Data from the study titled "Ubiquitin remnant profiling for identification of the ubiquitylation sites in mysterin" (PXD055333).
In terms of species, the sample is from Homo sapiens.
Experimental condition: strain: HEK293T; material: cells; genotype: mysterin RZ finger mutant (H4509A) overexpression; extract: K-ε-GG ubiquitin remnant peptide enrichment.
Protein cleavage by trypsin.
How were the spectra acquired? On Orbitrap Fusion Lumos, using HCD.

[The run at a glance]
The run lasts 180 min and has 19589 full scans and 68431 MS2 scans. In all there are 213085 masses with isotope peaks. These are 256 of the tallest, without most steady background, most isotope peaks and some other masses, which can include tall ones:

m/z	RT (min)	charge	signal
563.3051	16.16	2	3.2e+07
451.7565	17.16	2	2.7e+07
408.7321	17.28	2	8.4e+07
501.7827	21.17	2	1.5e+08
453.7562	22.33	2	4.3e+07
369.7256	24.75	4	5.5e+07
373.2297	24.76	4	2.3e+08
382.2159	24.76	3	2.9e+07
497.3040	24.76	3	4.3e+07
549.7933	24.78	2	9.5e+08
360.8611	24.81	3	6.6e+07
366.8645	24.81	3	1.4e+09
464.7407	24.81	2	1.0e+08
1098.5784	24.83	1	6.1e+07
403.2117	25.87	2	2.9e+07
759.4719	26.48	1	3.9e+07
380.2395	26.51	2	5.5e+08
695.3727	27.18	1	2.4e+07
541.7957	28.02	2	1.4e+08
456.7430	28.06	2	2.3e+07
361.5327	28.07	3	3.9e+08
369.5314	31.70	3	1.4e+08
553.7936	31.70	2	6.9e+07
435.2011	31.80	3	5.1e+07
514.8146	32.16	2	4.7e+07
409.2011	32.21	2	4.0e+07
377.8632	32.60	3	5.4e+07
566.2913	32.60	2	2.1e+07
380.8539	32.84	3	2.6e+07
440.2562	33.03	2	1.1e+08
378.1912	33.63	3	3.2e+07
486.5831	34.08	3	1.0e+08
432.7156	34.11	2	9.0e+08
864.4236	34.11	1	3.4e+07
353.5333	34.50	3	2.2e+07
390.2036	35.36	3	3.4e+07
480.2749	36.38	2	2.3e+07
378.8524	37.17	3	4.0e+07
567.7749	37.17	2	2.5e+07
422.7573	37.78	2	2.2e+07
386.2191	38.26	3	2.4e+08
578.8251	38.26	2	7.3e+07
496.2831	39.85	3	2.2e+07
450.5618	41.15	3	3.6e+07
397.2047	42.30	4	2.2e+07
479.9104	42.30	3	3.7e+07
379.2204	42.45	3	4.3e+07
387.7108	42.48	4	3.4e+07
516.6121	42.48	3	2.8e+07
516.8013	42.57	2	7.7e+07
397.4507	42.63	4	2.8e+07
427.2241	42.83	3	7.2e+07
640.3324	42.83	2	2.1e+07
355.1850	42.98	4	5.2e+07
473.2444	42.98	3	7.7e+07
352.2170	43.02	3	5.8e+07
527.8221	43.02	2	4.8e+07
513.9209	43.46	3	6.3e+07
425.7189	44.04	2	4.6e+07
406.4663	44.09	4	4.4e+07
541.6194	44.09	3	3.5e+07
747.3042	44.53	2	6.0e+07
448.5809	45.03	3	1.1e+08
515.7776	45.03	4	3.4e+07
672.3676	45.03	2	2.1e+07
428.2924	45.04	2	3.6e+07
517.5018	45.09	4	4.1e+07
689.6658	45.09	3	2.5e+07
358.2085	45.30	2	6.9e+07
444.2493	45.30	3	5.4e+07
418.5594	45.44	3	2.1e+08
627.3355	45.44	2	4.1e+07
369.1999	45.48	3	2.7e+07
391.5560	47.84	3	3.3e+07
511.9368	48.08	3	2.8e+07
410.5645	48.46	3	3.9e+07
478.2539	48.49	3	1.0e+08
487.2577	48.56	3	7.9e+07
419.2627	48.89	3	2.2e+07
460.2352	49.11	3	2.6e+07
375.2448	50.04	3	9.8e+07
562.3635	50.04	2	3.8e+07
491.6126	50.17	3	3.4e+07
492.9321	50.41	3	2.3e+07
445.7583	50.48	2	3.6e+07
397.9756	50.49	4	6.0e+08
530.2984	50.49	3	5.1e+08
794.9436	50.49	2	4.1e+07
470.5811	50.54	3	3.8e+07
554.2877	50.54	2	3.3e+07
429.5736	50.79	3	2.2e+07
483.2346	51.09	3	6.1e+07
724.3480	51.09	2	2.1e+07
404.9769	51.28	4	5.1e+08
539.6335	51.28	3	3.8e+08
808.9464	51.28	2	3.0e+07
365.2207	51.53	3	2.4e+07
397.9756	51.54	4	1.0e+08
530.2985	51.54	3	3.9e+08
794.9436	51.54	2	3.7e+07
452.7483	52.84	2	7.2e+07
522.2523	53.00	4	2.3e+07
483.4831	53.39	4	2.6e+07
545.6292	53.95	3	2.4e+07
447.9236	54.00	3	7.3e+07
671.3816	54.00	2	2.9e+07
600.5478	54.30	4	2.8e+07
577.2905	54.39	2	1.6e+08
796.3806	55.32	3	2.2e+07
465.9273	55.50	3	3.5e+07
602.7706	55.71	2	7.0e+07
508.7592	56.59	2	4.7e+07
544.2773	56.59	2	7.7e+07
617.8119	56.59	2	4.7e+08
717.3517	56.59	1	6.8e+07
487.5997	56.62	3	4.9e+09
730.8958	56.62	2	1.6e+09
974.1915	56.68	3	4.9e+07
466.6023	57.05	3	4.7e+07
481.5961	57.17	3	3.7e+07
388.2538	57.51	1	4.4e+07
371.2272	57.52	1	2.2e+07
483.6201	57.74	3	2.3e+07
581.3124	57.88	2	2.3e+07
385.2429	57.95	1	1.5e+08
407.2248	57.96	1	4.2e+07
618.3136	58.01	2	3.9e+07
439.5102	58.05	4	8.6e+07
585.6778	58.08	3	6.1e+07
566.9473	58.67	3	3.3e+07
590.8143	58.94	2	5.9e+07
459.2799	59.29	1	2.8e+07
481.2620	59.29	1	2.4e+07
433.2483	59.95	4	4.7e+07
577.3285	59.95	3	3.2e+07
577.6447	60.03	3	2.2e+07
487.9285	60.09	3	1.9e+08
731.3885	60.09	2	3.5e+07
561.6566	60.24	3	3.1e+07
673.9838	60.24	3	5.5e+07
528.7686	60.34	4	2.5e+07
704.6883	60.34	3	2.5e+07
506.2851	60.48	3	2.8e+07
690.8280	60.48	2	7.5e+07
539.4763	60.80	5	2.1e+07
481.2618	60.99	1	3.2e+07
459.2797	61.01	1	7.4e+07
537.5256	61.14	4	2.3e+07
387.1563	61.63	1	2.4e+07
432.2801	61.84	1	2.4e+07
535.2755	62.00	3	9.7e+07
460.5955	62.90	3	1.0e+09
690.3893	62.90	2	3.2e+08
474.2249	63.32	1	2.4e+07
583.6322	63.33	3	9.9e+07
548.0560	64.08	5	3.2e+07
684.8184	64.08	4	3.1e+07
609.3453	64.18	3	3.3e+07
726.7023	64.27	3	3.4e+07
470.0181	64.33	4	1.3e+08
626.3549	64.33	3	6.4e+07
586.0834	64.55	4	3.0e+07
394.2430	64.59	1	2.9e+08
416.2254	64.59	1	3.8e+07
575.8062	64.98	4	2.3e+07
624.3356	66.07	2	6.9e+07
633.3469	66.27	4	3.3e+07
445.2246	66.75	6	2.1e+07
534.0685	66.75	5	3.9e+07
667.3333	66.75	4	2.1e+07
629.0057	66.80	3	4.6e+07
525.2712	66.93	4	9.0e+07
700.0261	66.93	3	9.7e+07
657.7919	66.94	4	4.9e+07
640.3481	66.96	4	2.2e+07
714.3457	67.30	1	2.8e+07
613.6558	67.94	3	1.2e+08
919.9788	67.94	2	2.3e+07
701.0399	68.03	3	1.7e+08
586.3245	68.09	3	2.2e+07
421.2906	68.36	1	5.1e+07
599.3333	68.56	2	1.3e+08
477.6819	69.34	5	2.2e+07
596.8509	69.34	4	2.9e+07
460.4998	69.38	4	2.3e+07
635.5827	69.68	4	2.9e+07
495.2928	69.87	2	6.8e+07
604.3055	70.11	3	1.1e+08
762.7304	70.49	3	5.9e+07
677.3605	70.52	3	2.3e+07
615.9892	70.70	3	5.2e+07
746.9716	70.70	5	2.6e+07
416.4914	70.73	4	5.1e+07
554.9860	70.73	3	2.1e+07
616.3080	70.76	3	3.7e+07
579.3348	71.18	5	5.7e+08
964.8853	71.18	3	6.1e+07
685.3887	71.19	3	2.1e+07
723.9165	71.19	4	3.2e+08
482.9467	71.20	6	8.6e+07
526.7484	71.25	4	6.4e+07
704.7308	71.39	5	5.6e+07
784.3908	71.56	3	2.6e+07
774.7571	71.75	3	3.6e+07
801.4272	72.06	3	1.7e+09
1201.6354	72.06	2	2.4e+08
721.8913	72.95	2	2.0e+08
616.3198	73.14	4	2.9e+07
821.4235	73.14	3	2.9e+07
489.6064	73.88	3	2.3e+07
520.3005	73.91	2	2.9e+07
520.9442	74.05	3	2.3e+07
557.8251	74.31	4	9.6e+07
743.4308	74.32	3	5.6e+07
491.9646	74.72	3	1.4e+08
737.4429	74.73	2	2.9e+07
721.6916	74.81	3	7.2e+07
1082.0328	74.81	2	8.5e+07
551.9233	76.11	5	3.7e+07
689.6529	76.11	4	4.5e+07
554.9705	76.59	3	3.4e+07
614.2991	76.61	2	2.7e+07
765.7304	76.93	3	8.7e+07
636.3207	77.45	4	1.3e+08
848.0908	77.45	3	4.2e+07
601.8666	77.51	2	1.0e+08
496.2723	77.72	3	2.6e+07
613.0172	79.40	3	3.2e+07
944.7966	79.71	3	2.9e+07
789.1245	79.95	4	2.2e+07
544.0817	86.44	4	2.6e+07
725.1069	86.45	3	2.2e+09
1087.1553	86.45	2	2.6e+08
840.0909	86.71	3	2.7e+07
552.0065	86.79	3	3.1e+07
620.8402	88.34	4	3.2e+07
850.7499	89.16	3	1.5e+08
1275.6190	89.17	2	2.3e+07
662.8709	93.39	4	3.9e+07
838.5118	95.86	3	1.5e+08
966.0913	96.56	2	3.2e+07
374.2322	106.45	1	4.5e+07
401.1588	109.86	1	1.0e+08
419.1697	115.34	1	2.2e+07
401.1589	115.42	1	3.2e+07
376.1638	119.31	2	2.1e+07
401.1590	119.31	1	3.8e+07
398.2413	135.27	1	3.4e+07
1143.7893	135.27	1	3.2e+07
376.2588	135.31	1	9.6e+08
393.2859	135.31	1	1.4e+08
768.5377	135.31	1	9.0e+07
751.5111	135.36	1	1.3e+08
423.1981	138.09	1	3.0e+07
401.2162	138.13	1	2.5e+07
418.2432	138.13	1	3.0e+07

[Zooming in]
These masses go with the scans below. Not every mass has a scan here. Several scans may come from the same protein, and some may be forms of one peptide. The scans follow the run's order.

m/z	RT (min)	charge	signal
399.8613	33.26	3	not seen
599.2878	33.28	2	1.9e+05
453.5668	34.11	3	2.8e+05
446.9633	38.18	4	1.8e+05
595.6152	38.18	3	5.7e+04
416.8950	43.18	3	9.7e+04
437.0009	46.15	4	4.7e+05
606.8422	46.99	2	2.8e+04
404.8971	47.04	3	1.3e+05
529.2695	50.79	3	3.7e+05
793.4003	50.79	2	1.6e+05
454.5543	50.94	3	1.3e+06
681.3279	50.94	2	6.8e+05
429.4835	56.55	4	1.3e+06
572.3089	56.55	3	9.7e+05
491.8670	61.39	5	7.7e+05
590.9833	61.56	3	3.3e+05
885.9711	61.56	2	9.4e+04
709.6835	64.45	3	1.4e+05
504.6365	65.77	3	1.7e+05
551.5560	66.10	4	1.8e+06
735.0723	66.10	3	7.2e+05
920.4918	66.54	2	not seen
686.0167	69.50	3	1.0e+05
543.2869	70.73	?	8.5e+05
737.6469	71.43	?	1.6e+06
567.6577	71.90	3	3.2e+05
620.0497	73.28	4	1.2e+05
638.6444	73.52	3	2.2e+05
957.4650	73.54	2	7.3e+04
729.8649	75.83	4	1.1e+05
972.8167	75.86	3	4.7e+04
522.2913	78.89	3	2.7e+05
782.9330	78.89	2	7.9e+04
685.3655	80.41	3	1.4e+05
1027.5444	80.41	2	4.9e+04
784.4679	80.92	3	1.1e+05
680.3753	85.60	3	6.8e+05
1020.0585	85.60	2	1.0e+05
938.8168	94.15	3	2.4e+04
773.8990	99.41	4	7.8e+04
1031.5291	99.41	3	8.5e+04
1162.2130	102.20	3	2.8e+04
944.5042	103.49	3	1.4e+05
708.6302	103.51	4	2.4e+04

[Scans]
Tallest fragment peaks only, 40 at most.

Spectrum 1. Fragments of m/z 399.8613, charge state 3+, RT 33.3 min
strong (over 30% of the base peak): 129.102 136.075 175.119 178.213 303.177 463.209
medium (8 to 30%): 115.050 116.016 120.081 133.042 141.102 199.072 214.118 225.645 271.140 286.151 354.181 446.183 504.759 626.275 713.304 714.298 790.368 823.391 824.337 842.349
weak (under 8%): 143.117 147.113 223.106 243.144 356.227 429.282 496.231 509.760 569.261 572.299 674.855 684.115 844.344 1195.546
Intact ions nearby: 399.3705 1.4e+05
Rank 1: LK(+114.04)ESYC(+57.02)QR
Assignment confidence: 0.99
Protein: Small ubiquitin-related modifier 1 (SUMO1, P63165)
Labelled peaks: {"Imm-C(cam)": 133.04, "Imm-Y": 136.08, "y1": 175.12, "b3^2+": 243.14, "y2-17": 286.15, "y2": 303.18, "b2": 356.23, "y3-17": 446.18, "y3": 463.21, "b4": 572.30, "y4": 626.28, "y5": 713.30, "y6-18": 824.34, "y6": 842.35}

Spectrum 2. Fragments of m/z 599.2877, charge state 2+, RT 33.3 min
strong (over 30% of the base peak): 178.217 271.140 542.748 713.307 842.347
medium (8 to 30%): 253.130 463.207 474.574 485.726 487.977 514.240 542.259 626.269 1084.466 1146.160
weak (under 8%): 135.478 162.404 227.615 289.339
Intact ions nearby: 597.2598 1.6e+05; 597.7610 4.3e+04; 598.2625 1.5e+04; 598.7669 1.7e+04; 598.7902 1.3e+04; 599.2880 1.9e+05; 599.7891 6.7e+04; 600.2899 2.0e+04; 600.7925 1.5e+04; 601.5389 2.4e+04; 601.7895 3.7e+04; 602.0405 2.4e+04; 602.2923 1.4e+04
Same neutral mass as scan 1, in a different charge state and at about the same time. Shared peaks include that scan's y3, y4, y5 and y6.
Rank 1: LK(+114.04)ESYC(+57.02)QR
Assignment confidence: 0.99
Protein: Small ubiquitin-related modifier 1 (SUMO1, P63165)
Labelled peaks: {"y3": 463.21, "y7^2+": 542.75, "y4": 626.27, "y5": 713.31, "y6": 842.35, "y7": 1084.47}

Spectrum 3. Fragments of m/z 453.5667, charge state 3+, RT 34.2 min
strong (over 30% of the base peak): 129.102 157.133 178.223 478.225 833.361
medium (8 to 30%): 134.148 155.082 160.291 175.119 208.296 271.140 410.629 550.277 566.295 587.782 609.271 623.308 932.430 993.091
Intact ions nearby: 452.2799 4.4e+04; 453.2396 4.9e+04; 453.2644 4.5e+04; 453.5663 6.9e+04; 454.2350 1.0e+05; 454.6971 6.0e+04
Rank 1: LAK(+114.04)VSHMTSDR
Assignment confidence: 0.99
Protein: Syntaxin-10 (STX10, O60499) (or a close relative)
Labelled peaks: {"a2": 157.13, "y1": 175.12, "y4": 478.23, "y9^2+": 587.78, "y5": 609.27, "y10^2+": 623.31, "y7": 833.36, "y8": 932.43}

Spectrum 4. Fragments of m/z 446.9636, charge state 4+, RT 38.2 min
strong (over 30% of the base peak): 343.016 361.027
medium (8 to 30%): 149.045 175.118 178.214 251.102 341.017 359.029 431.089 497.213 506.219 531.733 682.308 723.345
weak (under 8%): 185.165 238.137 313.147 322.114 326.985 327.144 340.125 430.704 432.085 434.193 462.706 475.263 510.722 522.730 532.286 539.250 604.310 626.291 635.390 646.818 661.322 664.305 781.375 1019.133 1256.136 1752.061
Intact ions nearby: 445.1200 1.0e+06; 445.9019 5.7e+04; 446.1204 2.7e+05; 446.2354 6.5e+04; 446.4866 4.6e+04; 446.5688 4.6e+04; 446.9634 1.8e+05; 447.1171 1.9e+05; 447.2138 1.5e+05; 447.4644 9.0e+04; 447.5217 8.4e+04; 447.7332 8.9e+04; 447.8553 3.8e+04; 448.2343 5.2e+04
Rank 1: HSQYHVDGSLEK(+114.04)DR
Assignment confidence: 0.90
Protein: Serine/threonine-protein phosphatase PGAM5, mitochondrial (PGAM5, Q96HS1)
Labelled peaks: {"y1": 175.12, "b5^2+": 327.14, "b7^2+": 434.19, "b8^2+": 462.71, "b9-18^2+": 497.21, "b9^2+": 506.22, "y3": 532.29, "y4": 661.32}

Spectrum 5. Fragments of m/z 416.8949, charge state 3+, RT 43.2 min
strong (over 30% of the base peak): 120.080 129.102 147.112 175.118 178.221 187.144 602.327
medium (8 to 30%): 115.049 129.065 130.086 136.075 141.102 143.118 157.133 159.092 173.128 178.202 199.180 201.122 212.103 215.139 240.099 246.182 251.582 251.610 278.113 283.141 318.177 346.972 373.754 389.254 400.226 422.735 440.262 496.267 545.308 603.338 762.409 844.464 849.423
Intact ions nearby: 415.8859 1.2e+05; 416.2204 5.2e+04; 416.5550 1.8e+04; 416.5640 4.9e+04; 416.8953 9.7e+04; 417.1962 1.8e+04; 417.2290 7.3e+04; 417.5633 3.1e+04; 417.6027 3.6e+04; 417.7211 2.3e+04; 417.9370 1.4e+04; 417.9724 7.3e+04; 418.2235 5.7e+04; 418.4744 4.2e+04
Rank 1: LSGFK(+114.04)GGGLGNK
Assignment confidence: 0.99
Protein: BTB/POZ domain-containing adapter for CUL3-mediated RhoA degradation protein 2 (TNFAIP1, Q13829)
Labelled peaks: {"Imm-F": 120.08, "y1-18": 129.10, "y1-17": 130.09, "y1": 147.11, "a2": 173.13, "b2": 201.12, "y3": 318.18, "y8^2+": 422.74, "y9^2+": 496.27, "y6": 545.31, "y7": 602.33, "y8": 844.46}

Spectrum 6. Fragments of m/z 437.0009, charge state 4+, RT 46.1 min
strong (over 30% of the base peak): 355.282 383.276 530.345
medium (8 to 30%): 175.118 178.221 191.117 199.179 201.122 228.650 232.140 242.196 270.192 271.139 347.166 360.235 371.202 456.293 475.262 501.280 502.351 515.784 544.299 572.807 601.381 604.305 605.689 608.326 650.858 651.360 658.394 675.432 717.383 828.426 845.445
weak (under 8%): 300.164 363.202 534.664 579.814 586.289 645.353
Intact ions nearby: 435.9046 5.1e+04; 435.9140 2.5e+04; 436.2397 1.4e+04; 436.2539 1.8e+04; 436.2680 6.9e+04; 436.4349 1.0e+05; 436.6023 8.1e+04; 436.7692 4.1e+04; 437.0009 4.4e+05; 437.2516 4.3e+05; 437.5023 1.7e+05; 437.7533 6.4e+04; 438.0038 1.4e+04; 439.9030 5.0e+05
Rank 1: no reliable match

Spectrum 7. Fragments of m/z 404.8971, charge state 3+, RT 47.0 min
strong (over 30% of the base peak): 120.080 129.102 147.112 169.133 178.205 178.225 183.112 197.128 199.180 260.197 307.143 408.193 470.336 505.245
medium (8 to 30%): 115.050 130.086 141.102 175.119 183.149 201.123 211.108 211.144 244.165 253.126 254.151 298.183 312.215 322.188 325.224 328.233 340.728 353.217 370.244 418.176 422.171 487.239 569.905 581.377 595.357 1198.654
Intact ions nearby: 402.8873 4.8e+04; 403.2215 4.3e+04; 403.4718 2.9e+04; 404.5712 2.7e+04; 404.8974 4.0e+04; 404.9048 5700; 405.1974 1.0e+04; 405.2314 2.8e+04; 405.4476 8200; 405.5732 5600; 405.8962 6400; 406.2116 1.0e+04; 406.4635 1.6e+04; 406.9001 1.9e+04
Rank 1: PVGVK(+114.04)IPTC(+57.02)K
Assignment confidence: 0.99
Protein: Activator of 90 kDa heat shock protein ATPase homolog 1 (AHSA1, O95433)
Labelled peaks: {"y1-18": 129.10, "y1-17": 130.09, "y1": 147.11, "a2": 169.13, "b2": 197.13, "y4^2+": 253.13, "b3": 254.15, "b5^2+": 298.18, "y2": 307.14, "a4": 325.22, "b4": 353.22, "y3": 408.19, "y4-18": 487.24, "y4": 505.25, "b5": 595.36}

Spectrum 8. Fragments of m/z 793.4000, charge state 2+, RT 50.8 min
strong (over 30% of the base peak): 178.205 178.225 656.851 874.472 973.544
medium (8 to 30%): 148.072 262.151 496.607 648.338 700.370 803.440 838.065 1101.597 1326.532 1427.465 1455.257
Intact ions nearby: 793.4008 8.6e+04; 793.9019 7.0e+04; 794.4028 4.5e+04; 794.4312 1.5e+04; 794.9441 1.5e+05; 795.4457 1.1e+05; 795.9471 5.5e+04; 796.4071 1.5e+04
Rank 1: DASPNQVAEK(+114.04)VASR
Assignment confidence: 0.99
Protein: ER membrane protein complex subunit 8 (EMC8, O43402)
Labelled peaks: {"y2": 262.15, "y11-17^2+": 648.34, "y11^2+": 656.85, "y12^2+": 700.37, "y6": 803.44, "y7": 874.47, "y8": 973.54, "y9": 1101.60}

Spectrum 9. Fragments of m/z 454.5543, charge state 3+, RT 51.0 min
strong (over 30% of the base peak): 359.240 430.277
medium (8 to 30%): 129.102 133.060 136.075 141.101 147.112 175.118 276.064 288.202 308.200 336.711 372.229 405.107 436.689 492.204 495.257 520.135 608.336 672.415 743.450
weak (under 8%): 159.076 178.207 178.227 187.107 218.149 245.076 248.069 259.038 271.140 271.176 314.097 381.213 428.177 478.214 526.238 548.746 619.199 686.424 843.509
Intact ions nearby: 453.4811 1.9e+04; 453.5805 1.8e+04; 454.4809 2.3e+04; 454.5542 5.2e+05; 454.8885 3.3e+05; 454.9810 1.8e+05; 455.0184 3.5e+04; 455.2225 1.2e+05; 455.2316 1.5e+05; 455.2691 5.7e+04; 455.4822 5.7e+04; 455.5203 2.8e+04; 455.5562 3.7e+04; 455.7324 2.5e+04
Rank 1: DC(+57.02)EDVAK(+114.04)AALR
Assignment confidence: 0.99
Protein: Armadillo repeat-containing protein 6 (ARMC6, Q6NXE6)
Labelled peaks: {"y1": 175.12, "internal ED": 245.08, "a2": 248.07, "y2-17": 271.18, "b2": 276.06, "y2": 288.20, "y5^2+": 336.71, "y3": 359.24, "y6^2+": 372.23, "b3": 405.11, "y4": 430.28, "b4": 520.14, "b5": 619.20, "y5": 672.42, "y6": 743.45}

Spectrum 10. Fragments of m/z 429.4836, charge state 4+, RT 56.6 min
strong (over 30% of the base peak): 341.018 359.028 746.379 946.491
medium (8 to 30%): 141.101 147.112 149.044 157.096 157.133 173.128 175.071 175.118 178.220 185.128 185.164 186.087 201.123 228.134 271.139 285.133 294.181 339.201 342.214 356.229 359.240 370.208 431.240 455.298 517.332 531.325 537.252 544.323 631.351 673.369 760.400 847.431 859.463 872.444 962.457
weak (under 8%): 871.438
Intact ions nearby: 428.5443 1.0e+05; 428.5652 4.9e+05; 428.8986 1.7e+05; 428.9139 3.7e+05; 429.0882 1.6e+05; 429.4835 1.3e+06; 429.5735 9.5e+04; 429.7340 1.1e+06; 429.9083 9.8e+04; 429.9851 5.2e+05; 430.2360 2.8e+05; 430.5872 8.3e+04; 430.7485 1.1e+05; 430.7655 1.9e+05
Rank 1: LK(+114.04)VIGQDSSEIHFK
Assignment confidence: 0.99
Protein: Small ubiquitin-related modifier 1 (SUMO1, P63165)
Labelled peaks: {"y1": 147.11, "y2": 294.18, "b2-17": 339.20, "b2": 356.23, "y3": 431.24, "b3": 455.30, "y9-17^2+": 537.25, "y4": 544.32, "y5": 673.37, "y6": 760.40, "y7": 847.43, "y8": 962.46}

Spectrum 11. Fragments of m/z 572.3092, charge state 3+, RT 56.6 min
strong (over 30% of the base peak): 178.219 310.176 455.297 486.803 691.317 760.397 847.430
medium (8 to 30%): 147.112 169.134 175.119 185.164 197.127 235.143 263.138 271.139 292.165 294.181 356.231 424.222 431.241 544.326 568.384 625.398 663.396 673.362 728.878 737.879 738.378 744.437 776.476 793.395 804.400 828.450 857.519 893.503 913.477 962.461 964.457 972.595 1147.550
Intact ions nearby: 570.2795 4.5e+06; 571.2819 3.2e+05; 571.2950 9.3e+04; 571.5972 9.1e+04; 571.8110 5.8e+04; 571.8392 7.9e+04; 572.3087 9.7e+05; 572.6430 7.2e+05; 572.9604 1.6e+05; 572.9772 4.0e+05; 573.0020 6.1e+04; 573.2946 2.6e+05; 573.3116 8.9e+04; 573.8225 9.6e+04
Same neutral mass as scan 10, at another charge and at about the same time. The peaks in common include that scan's y1, y2, y3, y4, y5, y6, y7 and y8.
Rank 1: LK(+114.04)VIGQDSSEIHFK
Assignment confidence: 0.99
Protein: Small ubiquitin-related modifier 1 (SUMO1, P63165)
Labelled peaks: {"y1": 147.11, "y2": 294.18, "b2": 356.23, "y7^2+": 424.22, "y3": 431.24, "b3": 455.30, "y4": 544.33, "b4": 568.38, "b5": 625.40, "y5": 673.36, "y6": 760.40, "y7": 847.43, "y8": 962.46, "y10": 1147.55}

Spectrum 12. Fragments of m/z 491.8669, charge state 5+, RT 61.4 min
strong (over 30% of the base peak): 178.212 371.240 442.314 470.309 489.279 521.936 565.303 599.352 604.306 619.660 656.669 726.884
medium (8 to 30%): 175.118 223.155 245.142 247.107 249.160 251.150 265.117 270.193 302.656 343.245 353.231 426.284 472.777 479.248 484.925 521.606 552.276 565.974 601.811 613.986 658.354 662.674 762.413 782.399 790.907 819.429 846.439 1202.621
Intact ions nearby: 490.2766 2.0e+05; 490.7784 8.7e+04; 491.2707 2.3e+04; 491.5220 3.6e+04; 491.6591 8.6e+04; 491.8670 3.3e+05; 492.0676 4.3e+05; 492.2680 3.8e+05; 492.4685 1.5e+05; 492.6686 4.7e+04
Rank 1: no confident match

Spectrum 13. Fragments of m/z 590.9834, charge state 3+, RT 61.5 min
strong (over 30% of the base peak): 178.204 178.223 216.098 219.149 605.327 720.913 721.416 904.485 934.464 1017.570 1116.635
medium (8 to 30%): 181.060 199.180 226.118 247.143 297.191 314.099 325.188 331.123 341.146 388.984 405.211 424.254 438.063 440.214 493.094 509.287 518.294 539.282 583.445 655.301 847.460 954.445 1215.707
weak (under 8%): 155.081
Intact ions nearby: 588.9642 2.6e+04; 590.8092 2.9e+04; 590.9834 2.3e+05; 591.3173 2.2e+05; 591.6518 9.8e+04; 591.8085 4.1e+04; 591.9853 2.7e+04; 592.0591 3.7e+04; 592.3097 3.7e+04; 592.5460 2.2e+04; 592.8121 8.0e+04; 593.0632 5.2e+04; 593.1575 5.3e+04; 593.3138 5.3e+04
Rank 1: SQDPGAVVLGK(+114.04)SLTER
Assignment confidence: 0.99
Protein: Phospholipid-transporting ATPase IA (ATP8A1, Q9Y2Q0)
Labelled peaks: {"internal PG": 155.08, "b2": 216.10, "internal PGA": 226.12, "b3-17": 314.10, "internal PGAV": 325.19, "b3": 331.12, "internal QDP": 341.15, "y3": 405.21, "internal PGAVV": 424.25, "y8^2+": 509.29, "y4": 518.29, "y5": 605.33, "b7": 655.30, "y13^2+": 720.91, "y13^2+ M+1": 721.42, "y6": 847.46, "y7": 904.49, "y8": 1017.57, "y9": 1116.64, "y10": 1215.71}

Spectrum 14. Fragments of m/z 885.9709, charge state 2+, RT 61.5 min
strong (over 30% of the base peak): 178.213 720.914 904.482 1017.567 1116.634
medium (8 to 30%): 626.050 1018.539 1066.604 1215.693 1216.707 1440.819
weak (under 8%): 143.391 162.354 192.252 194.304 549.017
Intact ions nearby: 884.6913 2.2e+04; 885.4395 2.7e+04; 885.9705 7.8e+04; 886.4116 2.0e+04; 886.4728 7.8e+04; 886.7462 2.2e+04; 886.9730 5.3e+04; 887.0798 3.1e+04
The same neutral mass as scan 13, at another charge and at about the same time. The peaks in common include that scan's y7, y8, y9, y10 and y13^2+.
Rank 1: SQDPGAVVLGK(+114.04)SLTER
Assignment confidence: 0.90
Protein: Phospholipid-transporting ATPase IA (ATP8A1, Q9Y2Q0)
Labelled peaks: {"y13^2+": 720.91, "y7": 904.48, "y8": 1017.57, "y9": 1116.63, "y10": 1215.69, "y10 M+1": 1216.71, "y13": 1440.82}

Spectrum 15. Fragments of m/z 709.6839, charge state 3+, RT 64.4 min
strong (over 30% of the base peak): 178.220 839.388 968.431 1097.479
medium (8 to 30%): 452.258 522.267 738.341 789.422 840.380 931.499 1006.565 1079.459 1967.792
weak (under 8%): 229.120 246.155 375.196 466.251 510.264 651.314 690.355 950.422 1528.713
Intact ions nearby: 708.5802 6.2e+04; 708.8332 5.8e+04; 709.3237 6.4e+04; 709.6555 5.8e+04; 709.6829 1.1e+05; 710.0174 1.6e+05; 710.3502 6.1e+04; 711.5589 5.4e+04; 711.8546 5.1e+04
Rank 1: LQK(+114.04)GGLGYVEETSEFEAR
Assignment confidence: 0.99
Protein: Tyrosine-protein kinase BAZ1B (BAZ1B, Q9UIG0)
Labelled peaks: {"internal VE": 229.12, "y2": 246.16, "y3": 375.20, "b8^2+": 466.25, "y4": 522.27, "y5": 651.31, "y6": 738.34, "y7": 839.39, "b8": 931.50, "y8-18": 950.42, "y8": 968.43, "y9-18": 1079.46, "y9": 1097.48}

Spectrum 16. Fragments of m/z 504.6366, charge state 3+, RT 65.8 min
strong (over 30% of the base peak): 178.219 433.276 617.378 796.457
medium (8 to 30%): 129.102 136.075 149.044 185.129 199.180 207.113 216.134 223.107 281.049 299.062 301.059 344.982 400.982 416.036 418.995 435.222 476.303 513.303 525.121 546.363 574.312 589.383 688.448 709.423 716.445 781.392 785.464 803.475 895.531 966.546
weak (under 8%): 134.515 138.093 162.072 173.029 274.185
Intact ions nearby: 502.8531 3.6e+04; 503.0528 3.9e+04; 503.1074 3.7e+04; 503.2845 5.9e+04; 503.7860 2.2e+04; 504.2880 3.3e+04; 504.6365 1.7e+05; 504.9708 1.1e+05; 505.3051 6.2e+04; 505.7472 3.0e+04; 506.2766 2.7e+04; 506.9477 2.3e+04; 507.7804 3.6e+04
Rank 1: RLSFLVSYIASKK
Assignment confidence: 0.90
Protein: Glutamine--tRNA ligase (QARS1, P47897)
Labelled peaks: {"y1-18": 129.10, "Imm-Y": 136.08, "internal IA": 185.13, "internal SK": 216.13, "y4": 433.28, "internal SYIA": 435.22, "y5": 546.36, "a5": 589.38, "b5": 617.38, "a6": 688.45, "y6": 709.42, "b6": 716.45, "b7-18": 785.46, "y7": 796.46, "b7": 803.48, "y8": 895.53, "b8": 966.55}

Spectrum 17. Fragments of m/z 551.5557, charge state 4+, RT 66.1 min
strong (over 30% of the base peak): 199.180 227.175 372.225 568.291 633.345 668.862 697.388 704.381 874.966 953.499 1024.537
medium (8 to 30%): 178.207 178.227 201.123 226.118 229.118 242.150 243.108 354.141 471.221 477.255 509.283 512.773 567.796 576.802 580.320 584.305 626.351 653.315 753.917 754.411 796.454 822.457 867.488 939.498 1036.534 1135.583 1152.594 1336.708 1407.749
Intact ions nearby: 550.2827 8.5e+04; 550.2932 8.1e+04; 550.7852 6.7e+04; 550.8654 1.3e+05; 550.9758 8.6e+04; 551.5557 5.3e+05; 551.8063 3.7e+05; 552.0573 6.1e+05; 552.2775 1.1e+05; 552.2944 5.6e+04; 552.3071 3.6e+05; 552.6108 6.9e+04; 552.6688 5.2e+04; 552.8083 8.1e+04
Rank 1: IIVEGGGAVAALQAMK(+114.04)AHPQK
Assignment confidence: 0.99
Protein: Armadillo repeat-containing protein 6 (ARMC6, Q6NXE6)
Labelled peaks: {"a2": 199.18, "internal VE-28": 201.12, "internal PQ": 226.12, "b2": 227.18, "internal VE": 229.12, "internal LQ": 242.15, "internal GGGA": 243.11, "y3": 372.23, "y7^2+": 477.26, "y4": 509.28, "y8^2+": 512.77, "y9-17^2+": 568.29, "y9^2+": 576.80, "y5": 580.32, "b7": 626.35, "y10^2+": 633.35, "y11^2+": 668.86, "b8": 697.39, "y12^2+": 704.38, "y13^2+": 753.92, "b9": 796.45, "y6": 822.46, "b10": 867.49, "y17^2+": 874.97, "y18^2+": 939.50, "y7": 953.50, "y8": 1024.54, "y9-17": 1135.58, "y9": 1152.59, "y11": 1336.71, "y12": 1407.75}

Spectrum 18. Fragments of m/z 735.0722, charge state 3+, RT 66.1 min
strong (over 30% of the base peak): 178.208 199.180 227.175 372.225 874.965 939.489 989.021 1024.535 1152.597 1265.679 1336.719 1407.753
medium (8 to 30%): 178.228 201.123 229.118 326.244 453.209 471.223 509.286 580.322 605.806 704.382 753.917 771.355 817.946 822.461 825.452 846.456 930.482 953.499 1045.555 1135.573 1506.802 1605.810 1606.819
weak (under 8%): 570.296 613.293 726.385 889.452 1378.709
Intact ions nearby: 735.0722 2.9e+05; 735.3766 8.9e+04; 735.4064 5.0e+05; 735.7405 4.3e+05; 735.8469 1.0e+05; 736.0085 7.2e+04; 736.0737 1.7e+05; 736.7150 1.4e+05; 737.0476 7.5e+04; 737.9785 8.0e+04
The same neutral mass as scan 17, in a different charge state and at about the same time. The peaks in common include that scan's y8, y9, y11, y12, y12^2+, y13^2+, y17^2+ and y18^2+.
Rank 1: IIVEGGGAVAALQAMK(+114.04)AHPQK
Assignment confidence: 0.99
Protein: Armadillo repeat-containing protein 6 (ARMC6, Q6NXE6)
Labelled peaks: {"a2": 199.18, "internal VE-28": 201.12, "b2": 227.18, "internal VE": 229.12, "b3": 326.24, "y3": 372.23, "y4": 509.29, "y5": 580.32, "y12^2+": 704.38, "y13^2+": 753.92, "y15^2+": 817.95, "y6": 822.46, "y16^2+": 846.46, "y17^2+": 874.97, "y18-18^2+": 930.48, "y18^2+": 939.49, "y7": 953.50, "y19^2+": 989.02, "y8": 1024.54, "y20^2+": 1045.56, "y9-17": 1135.57, "y9": 1152.60, "y10": 1265.68, "y11": 1336.72, "y12": 1407.75}

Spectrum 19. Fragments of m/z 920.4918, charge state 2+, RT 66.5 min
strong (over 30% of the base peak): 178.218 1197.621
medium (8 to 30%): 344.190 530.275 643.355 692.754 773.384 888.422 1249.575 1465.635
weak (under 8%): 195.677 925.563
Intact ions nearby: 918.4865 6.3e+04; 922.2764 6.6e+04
Rank 1: TK(+114.04)WIPLVN(+0.98)GGTTQGPR
Assignment confidence: 0.45
Protein: Mitochondrial Rho GTPase 2 (RHOT2, Q8IXI1), if the peptide is right
Labelled peaks: {"b2": 344.19, "b3": 530.28, "b4": 643.36, "y8": 773.38, "y9": 888.42, "y12": 1197.62}

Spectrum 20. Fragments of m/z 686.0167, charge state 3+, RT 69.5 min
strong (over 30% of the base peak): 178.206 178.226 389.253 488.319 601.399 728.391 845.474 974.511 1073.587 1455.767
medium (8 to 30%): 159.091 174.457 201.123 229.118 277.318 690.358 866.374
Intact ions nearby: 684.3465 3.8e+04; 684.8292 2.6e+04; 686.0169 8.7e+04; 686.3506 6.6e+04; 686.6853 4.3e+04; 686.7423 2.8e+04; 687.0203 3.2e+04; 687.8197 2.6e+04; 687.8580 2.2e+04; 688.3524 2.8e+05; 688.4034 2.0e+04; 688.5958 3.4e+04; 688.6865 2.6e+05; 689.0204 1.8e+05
Rank 1: AGTGENAPWVVEDELVK(+114.04)K
Assignment confidence: 0.90
Protein: Tyrosine-protein kinase BAZ1B (BAZ1B, Q9UIG0)
Labelled peaks: {"Imm-W": 159.09, "internal VE-28": 201.12, "internal VE": 229.12, "y2": 389.25, "y3": 488.32, "y4": 601.40, "y11^2+": 728.39, "y6": 845.47, "b9-18": 866.37, "y7": 974.51, "y8": 1073.59, "y11": 1455.77}

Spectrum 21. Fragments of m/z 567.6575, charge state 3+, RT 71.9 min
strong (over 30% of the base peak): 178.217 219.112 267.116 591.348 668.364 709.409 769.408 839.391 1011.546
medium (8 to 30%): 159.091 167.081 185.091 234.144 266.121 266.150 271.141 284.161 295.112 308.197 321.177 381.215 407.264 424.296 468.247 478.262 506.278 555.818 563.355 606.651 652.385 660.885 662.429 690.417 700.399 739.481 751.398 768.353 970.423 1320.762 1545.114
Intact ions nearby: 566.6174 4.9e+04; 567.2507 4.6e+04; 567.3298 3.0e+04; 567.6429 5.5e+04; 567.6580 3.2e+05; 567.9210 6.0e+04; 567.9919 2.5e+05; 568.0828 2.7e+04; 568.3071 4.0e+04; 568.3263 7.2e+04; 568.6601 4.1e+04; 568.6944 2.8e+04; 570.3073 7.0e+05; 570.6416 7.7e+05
Rank 1: PSVPPLVK(+114.04)TSLFSSK
Assignment confidence: 0.99
Protein: Nucleoporin NDC1 (NDC1, Q9BTX1)
Labelled peaks: {"b2-18": 167.08, "b2": 185.09, "y2": 234.14, "b3-18": 266.15, "b3": 284.16, "internal PPL": 308.20, "y3": 321.18, "b4": 381.22, "internal VPPL": 407.26, "y4": 468.25, "b5": 478.26, "y8^2+": 506.28, "y9^2+": 555.82, "a6": 563.36, "b6": 591.35, "y11^2+": 660.89, "a7": 662.43, "y6": 668.36, "b7": 690.42, "y12-18^2+": 700.40, "y12^2+": 709.41, "y7-18": 751.40, "y7": 769.41, "y8": 1011.55, "y11": 1320.76}

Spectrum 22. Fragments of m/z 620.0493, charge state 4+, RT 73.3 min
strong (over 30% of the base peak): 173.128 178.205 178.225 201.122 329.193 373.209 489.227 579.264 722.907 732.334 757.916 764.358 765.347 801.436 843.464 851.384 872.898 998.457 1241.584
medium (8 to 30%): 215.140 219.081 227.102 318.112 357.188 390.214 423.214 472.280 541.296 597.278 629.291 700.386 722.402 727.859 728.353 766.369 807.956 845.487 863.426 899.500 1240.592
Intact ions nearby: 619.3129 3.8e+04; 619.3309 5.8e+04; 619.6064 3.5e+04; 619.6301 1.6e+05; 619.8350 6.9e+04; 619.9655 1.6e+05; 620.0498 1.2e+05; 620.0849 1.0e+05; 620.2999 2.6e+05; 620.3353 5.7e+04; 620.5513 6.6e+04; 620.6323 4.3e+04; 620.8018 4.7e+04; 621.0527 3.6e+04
Rank 1: GGK(+114.04)FHMVDGNVSGEFTDLVPEK
Assignment confidence: 0.90
Protein: Activator of 90 kDa heat shock protein ATPase homolog 1 (AHSA1, O95433)
Labelled peaks: {"a3": 329.19, "b3": 357.19, "y3": 373.21, "y4": 472.28, "b10^2+": 579.26, "y6": 700.39, "b14^2+": 765.35, "y7": 801.44}

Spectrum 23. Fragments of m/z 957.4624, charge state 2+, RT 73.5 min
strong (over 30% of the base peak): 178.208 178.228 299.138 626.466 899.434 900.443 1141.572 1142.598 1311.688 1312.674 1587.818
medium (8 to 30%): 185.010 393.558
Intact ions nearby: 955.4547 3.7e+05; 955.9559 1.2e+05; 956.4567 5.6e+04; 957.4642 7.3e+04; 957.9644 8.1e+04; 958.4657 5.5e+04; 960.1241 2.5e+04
Rank 1: YYFEGIK(+114.04)QTFGYGAR
Assignment confidence: 0.90
Protein: Activator of 90 kDa heat shock protein ATPase homolog 1 (AHSA1, O95433)
Labelled peaks: {"a2": 299.14, "y8": 899.43, "y9": 1141.57, "y11": 1311.69, "y13": 1587.82}

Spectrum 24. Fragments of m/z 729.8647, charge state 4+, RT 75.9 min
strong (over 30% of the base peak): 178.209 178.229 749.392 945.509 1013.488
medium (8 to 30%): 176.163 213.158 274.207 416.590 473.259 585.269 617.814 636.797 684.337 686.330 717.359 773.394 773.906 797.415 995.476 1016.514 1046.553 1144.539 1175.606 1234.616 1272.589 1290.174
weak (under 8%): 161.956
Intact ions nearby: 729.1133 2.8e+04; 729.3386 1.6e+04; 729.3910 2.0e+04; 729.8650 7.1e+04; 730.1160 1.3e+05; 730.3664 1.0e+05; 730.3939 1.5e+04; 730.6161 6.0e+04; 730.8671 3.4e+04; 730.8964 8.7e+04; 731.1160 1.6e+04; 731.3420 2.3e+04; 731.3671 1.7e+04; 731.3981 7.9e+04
Rank 1: SSVSHSVLSEMQVIEQETPVSAK(+114.04)SSR
Assignment confidence: 0.90
Protein: ADP-ribosylation factor GTPase-activating protein 2 (ARFGAP2, Q8N6H7)
Labelled peaks: {"internal VL": 213.16, "y8^2+": 473.26, "b6": 585.27, "b12^2+": 636.80, "b7": 684.34, "b13^2+": 686.33, "y6": 749.39, "y13^2+": 773.39, "b8": 797.42, "y8": 945.51, "b10-18": 995.48, "b10": 1013.49, "y9": 1046.55, "b11": 1144.54, "y10": 1175.61, "b12": 1272.59}

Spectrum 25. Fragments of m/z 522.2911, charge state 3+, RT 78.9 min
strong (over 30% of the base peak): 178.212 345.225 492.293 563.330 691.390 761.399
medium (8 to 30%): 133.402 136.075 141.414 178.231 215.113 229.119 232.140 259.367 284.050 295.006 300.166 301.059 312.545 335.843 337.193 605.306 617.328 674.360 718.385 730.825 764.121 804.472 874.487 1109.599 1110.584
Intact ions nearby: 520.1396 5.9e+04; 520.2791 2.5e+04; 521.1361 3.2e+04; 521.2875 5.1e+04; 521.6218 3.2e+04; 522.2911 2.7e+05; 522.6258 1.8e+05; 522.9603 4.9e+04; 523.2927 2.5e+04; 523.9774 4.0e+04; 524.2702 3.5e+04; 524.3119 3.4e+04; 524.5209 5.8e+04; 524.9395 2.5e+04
Rank 1: GVGK(+114.04)SAFLQAFLGR
Assignment confidence: 0.99
Protein: Mitochondrial Rho GTPase 2 (RHOT2, Q8IXI1)
Labelled peaks: {"y2-17": 215.11, "y2": 232.14, "internal GK(+114.04)": 300.17, "y3": 345.23, "y4": 492.29, "y5": 563.33, "y6-17": 674.36, "y6": 691.39, "b7": 761.40, "y7": 804.47}

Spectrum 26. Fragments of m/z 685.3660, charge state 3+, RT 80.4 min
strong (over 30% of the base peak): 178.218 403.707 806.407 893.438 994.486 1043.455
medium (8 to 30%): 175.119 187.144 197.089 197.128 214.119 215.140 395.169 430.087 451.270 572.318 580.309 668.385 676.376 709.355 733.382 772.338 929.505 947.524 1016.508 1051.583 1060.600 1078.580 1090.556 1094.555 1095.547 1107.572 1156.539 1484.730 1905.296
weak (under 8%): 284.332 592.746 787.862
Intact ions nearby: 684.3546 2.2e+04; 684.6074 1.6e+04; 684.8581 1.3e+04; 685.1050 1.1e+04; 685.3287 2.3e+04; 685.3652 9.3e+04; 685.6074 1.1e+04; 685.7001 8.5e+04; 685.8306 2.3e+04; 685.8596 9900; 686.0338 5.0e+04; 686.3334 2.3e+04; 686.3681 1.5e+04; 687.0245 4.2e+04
Rank 1: ITLK(+114.04)ETFLTSPEELYR
Assignment confidence: 0.99
Protein: Activator of 90 kDa heat shock protein ATPase homolog 1 (AHSA1, O95433)
Labelled peaks: {"y1": 175.12, "a2": 187.14, "b2-18": 197.13, "b2": 215.14, "y6^2+": 403.71, "y3": 451.27, "y4": 580.31, "y5": 709.36, "y6": 806.41, "y7": 893.44, "b7-18": 929.51, "b7": 947.52, "y8": 994.49, "b8": 1060.60, "y9": 1107.57, "y12": 1484.73}

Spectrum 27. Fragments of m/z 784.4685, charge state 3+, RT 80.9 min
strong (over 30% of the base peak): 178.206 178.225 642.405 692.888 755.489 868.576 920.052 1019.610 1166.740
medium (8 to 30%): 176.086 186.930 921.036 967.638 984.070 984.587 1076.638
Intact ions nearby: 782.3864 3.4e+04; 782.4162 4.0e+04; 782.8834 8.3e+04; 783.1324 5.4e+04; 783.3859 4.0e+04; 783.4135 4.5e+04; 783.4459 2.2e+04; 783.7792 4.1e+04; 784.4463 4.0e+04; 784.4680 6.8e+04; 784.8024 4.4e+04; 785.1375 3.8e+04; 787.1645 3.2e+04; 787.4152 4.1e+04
Rank 1: unidentified

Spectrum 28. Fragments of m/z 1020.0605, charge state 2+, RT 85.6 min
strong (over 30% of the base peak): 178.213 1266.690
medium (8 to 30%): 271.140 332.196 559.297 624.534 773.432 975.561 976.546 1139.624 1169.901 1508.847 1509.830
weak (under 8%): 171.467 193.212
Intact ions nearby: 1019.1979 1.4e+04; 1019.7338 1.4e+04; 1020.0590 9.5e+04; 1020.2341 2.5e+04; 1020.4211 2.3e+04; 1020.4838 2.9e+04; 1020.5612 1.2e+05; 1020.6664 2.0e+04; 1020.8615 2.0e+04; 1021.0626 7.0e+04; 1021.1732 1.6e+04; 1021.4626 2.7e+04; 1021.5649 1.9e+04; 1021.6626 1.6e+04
Rank 1: FLAAQK(+114.04)GAYPIIFTAWK
Assignment confidence: 0.90
Protein: Armadillo repeat-containing protein 6 (ARMC6, Q6NXE6)
Labelled peaks: {"internal AAQ": 271.14, "b3": 332.20, "b6": 773.43, "y8": 975.56, "y11": 1266.69, "y12": 1508.85}

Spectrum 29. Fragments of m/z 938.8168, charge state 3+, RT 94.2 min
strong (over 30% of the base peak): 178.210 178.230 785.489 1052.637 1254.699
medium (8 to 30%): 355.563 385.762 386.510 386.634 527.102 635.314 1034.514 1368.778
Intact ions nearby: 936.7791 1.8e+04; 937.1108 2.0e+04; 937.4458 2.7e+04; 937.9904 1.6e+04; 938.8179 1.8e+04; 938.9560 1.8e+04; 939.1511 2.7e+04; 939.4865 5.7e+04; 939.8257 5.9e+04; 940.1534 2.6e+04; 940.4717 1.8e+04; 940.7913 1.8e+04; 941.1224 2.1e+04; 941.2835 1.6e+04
Rank 1: EGIDSEC(+57.02)GPFIK(+114.04)LSDPGIPITVLSR
Assignment confidence: 0.60
Protein: Tyrosine-protein kinase JAK1 (JAK1, P23458), if the peptide is right
Labelled peaks: {"y7": 785.49, "y10": 1052.64, "y12": 1254.70}

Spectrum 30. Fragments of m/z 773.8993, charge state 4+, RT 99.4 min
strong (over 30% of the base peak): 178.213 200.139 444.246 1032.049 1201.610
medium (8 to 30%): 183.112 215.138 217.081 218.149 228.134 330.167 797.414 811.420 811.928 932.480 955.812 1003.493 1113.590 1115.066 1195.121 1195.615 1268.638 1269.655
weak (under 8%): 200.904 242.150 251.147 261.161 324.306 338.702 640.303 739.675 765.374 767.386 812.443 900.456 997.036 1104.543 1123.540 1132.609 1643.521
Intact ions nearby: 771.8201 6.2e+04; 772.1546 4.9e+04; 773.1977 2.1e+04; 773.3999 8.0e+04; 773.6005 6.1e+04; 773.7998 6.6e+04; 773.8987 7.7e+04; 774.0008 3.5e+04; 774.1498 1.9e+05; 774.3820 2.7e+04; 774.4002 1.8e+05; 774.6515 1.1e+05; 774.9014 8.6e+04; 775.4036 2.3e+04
Rank 1: NISELFYYAQK(+114.04)AVLHPTAPLYDPEAK
Assignment confidence: 0.90
Protein: Mitochondrial Rho GTPase 2 (RHOT2, Q8IXI1)
Labelled peaks: {"a2": 200.14, "internal SE": 217.08, "y2": 218.15, "b2": 228.13, "internal LF": 261.16, "y3-17": 330.17, "y4": 444.25, "y14-17^2+": 767.39, "y15^2+": 811.42, "y15^2+ M+1": 811.93, "y8": 932.48, "y24^3+": 955.81, "y9": 1003.49, "y18^2+": 1032.05, "y10": 1104.54, "y19^2+": 1113.59, "y20^2+": 1195.12, "y20^2+ M+1": 1195.62, "y11": 1201.61, "y21^2+": 1268.64}

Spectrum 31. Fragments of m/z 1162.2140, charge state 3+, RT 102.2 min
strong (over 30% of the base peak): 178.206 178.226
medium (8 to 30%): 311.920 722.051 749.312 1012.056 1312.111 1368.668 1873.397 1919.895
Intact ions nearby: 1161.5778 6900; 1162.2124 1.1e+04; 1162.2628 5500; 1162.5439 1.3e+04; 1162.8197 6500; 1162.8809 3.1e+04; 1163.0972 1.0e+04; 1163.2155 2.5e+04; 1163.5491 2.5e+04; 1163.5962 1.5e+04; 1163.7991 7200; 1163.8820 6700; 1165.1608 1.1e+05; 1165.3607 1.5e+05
Rank 1: SGSSMEAVLPIMSQFPEIETC(+57.02)VEC(+57.02)SAK(+114.04)NLR
Assignment confidence: 0.60
Protein: Mitochondrial Rho GTPase 2 (RHOT2, Q8IXI1), if the peptide is right
Labelled peaks: {"b8": 749.31, "y21^2+": 1312.11, "y22^2+": 1368.67, "y15": 1919.90}

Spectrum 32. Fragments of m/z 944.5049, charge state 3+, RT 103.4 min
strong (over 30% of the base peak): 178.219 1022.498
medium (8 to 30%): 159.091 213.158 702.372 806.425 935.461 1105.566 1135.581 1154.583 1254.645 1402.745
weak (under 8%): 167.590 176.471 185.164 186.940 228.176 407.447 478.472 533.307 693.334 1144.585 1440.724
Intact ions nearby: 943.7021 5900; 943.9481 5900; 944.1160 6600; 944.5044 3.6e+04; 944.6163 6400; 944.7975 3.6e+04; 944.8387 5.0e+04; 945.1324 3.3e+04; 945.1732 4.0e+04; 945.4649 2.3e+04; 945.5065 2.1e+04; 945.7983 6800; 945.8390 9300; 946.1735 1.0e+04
Rank 1: VLIEATK(+114.04)AFLDNPGILSELC(+57.02)GTLSR
Assignment confidence: 0.90
Protein: Armadillo repeat-containing protein 6 (ARMC6, Q6NXE6)
Labelled peaks: {"a2": 185.16, "b2": 213.16, "y5": 533.31, "y6": 693.33, "y7": 806.43, "y8": 935.46, "y9": 1022.50, "y10": 1135.58, "y20-18^2+": 1144.59, "y13": 1402.75}

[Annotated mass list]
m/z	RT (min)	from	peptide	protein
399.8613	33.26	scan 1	LK(+114.04)ESYC(+57.02)QR	SUMO1
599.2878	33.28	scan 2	LK(+114.04)ESYC(+57.02)QR	SUMO1
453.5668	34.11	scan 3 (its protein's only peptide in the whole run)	LAK(+114.04)VSHMTSDR	STX10 (or a close relative) (rests on one peptide)
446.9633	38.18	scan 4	HSQYHVDGSLEK(+114.04)DR	PGAM5
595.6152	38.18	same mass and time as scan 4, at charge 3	HSQYHVDGSLEK(+114.04)DR	PGAM5
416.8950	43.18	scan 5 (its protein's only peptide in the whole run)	LSGFK(+114.04)GGGLGNK	TNFAIP1 (rests on one peptide)
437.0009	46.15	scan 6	unknown	-
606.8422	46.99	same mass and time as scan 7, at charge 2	PVGVK(+114.04)IPTC(+57.02)K	AHSA1
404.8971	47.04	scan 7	PVGVK(+114.04)IPTC(+57.02)K	AHSA1
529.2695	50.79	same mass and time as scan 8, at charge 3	DASPNQVAEK(+114.04)VASR	EMC8
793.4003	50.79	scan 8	DASPNQVAEK(+114.04)VASR	EMC8
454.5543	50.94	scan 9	DC(+57.02)EDVAK(+114.04)AALR	ARMC6
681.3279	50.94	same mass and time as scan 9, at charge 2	DC(+57.02)EDVAK(+114.04)AALR	ARMC6
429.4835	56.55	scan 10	LK(+114.04)VIGQDSSEIHFK	SUMO1
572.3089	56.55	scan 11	LK(+114.04)VIGQDSSEIHFK	SUMO1
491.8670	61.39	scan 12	unknown	-
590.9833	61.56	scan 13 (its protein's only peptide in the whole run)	SQDPGAVVLGK(+114.04)SLTER	ATP8A1 (rests on one peptide)
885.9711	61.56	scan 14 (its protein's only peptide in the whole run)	SQDPGAVVLGK(+114.04)SLTER	ATP8A1 (rests on one peptide)
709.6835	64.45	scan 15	LQK(+114.04)GGLGYVEETSEFEAR	BAZ1B
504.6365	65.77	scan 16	RLSFLVSYIASKK	QARS1
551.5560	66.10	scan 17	IIVEGGGAVAALQAMK(+114.04)AHPQK	ARMC6
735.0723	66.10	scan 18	IIVEGGGAVAALQAMK(+114.04)AHPQK	ARMC6
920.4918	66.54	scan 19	TK(+114.04)WIPLVN(+0.98)GGTTQGPR (only a guess)	RHOT2, if the peptide is right
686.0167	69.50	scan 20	AGTGENAPWVVEDELVK(+114.04)K	BAZ1B
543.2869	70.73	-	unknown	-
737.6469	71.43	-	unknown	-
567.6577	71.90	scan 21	PSVPPLVK(+114.04)TSLFSSK	NDC1
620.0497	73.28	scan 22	GGK(+114.04)FHMVDGNVSGEFTDLVPEK	AHSA1
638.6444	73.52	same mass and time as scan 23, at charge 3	YYFEGIK(+114.04)QTFGYGAR	AHSA1
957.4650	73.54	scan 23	YYFEGIK(+114.04)QTFGYGAR	AHSA1
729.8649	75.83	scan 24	SSVSHSVLSEMQVIEQETPVSAK(+114.04)SSR	ARFGAP2
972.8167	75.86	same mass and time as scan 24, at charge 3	SSVSHSVLSEMQVIEQETPVSAK(+114.04)SSR	ARFGAP2
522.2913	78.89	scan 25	GVGK(+114.04)SAFLQAFLGR	RHOT2
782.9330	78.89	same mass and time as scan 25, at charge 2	GVGK(+114.04)SAFLQAFLGR	RHOT2
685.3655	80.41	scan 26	ITLK(+114.04)ETFLTSPEELYR	AHSA1
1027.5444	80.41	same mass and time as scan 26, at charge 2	ITLK(+114.04)ETFLTSPEELYR	AHSA1
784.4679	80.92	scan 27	unknown	-
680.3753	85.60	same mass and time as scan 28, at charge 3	FLAAQK(+114.04)GAYPIIFTAWK	ARMC6
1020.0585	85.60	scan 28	FLAAQK(+114.04)GAYPIIFTAWK	ARMC6
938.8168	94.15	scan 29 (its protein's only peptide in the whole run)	EGIDSEC(+57.02)GPFIK(+114.04)LSDPGIPITVLSR (uncertain)	JAK1, if the peptide is right (rests on one peptide)
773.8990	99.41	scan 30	NISELFYYAQK(+114.04)AVLHPTAPLYDPEAK	RHOT2
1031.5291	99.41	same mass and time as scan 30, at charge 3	NISELFYYAQK(+114.04)AVLHPTAPLYDPEAK	RHOT2
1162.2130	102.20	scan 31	SGSSMEAVLPIMSQFPEIETC(+57.02)VEC(+57.02)SAK(+114.04)NLR (uncertain)	RHOT2, if the peptide is right
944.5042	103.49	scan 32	VLIEATK(+114.04)AFLDNPGILSELC(+57.02)GTLSR	ARMC6
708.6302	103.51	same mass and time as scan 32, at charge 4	VLIEATK(+114.04)AFLDNPGILSELC(+57.02)GTLSR	ARMC6

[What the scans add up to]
- Scans 1, 2, 10 and 11: 2 peptides of Small ubiquitin-related modifier 1 (SUMO1, P63165). These scans cover residues 24-37 and 47-54 of its 101 residues.
- Scans 7, 22, 23 and 26: 4 peptides of Activator of 90 kDa heat shock protein ATPase homolog 1 (AHSA1, O95433). These scans cover residues 199-224, 247-268 and 322-336 of its 338 residues.
- Scans 9, 17, 18, 28 and 32: 4 peptides of Armadillo repeat-containing protein 6 (ARMC6, Q6NXE6). These scans cover residues 129-145, 278-302, 407-427 and 470-480 of its 501 residues.
- Scans 15 and 20: 2 peptides of Tyrosine-protein kinase BAZ1B (BAZ1B, Q9UIG0). These scans cover residues 264-281 and 1066-1083 of its 1483 residues.
- Scans 25 and 30: 2 peptides of Mitochondrial Rho GTPase 2 (RHOT2, Q8IXI1). These scans cover residues 154-179 and 426-439 of its 618 residues. Scans 19 and 31 may belong here too.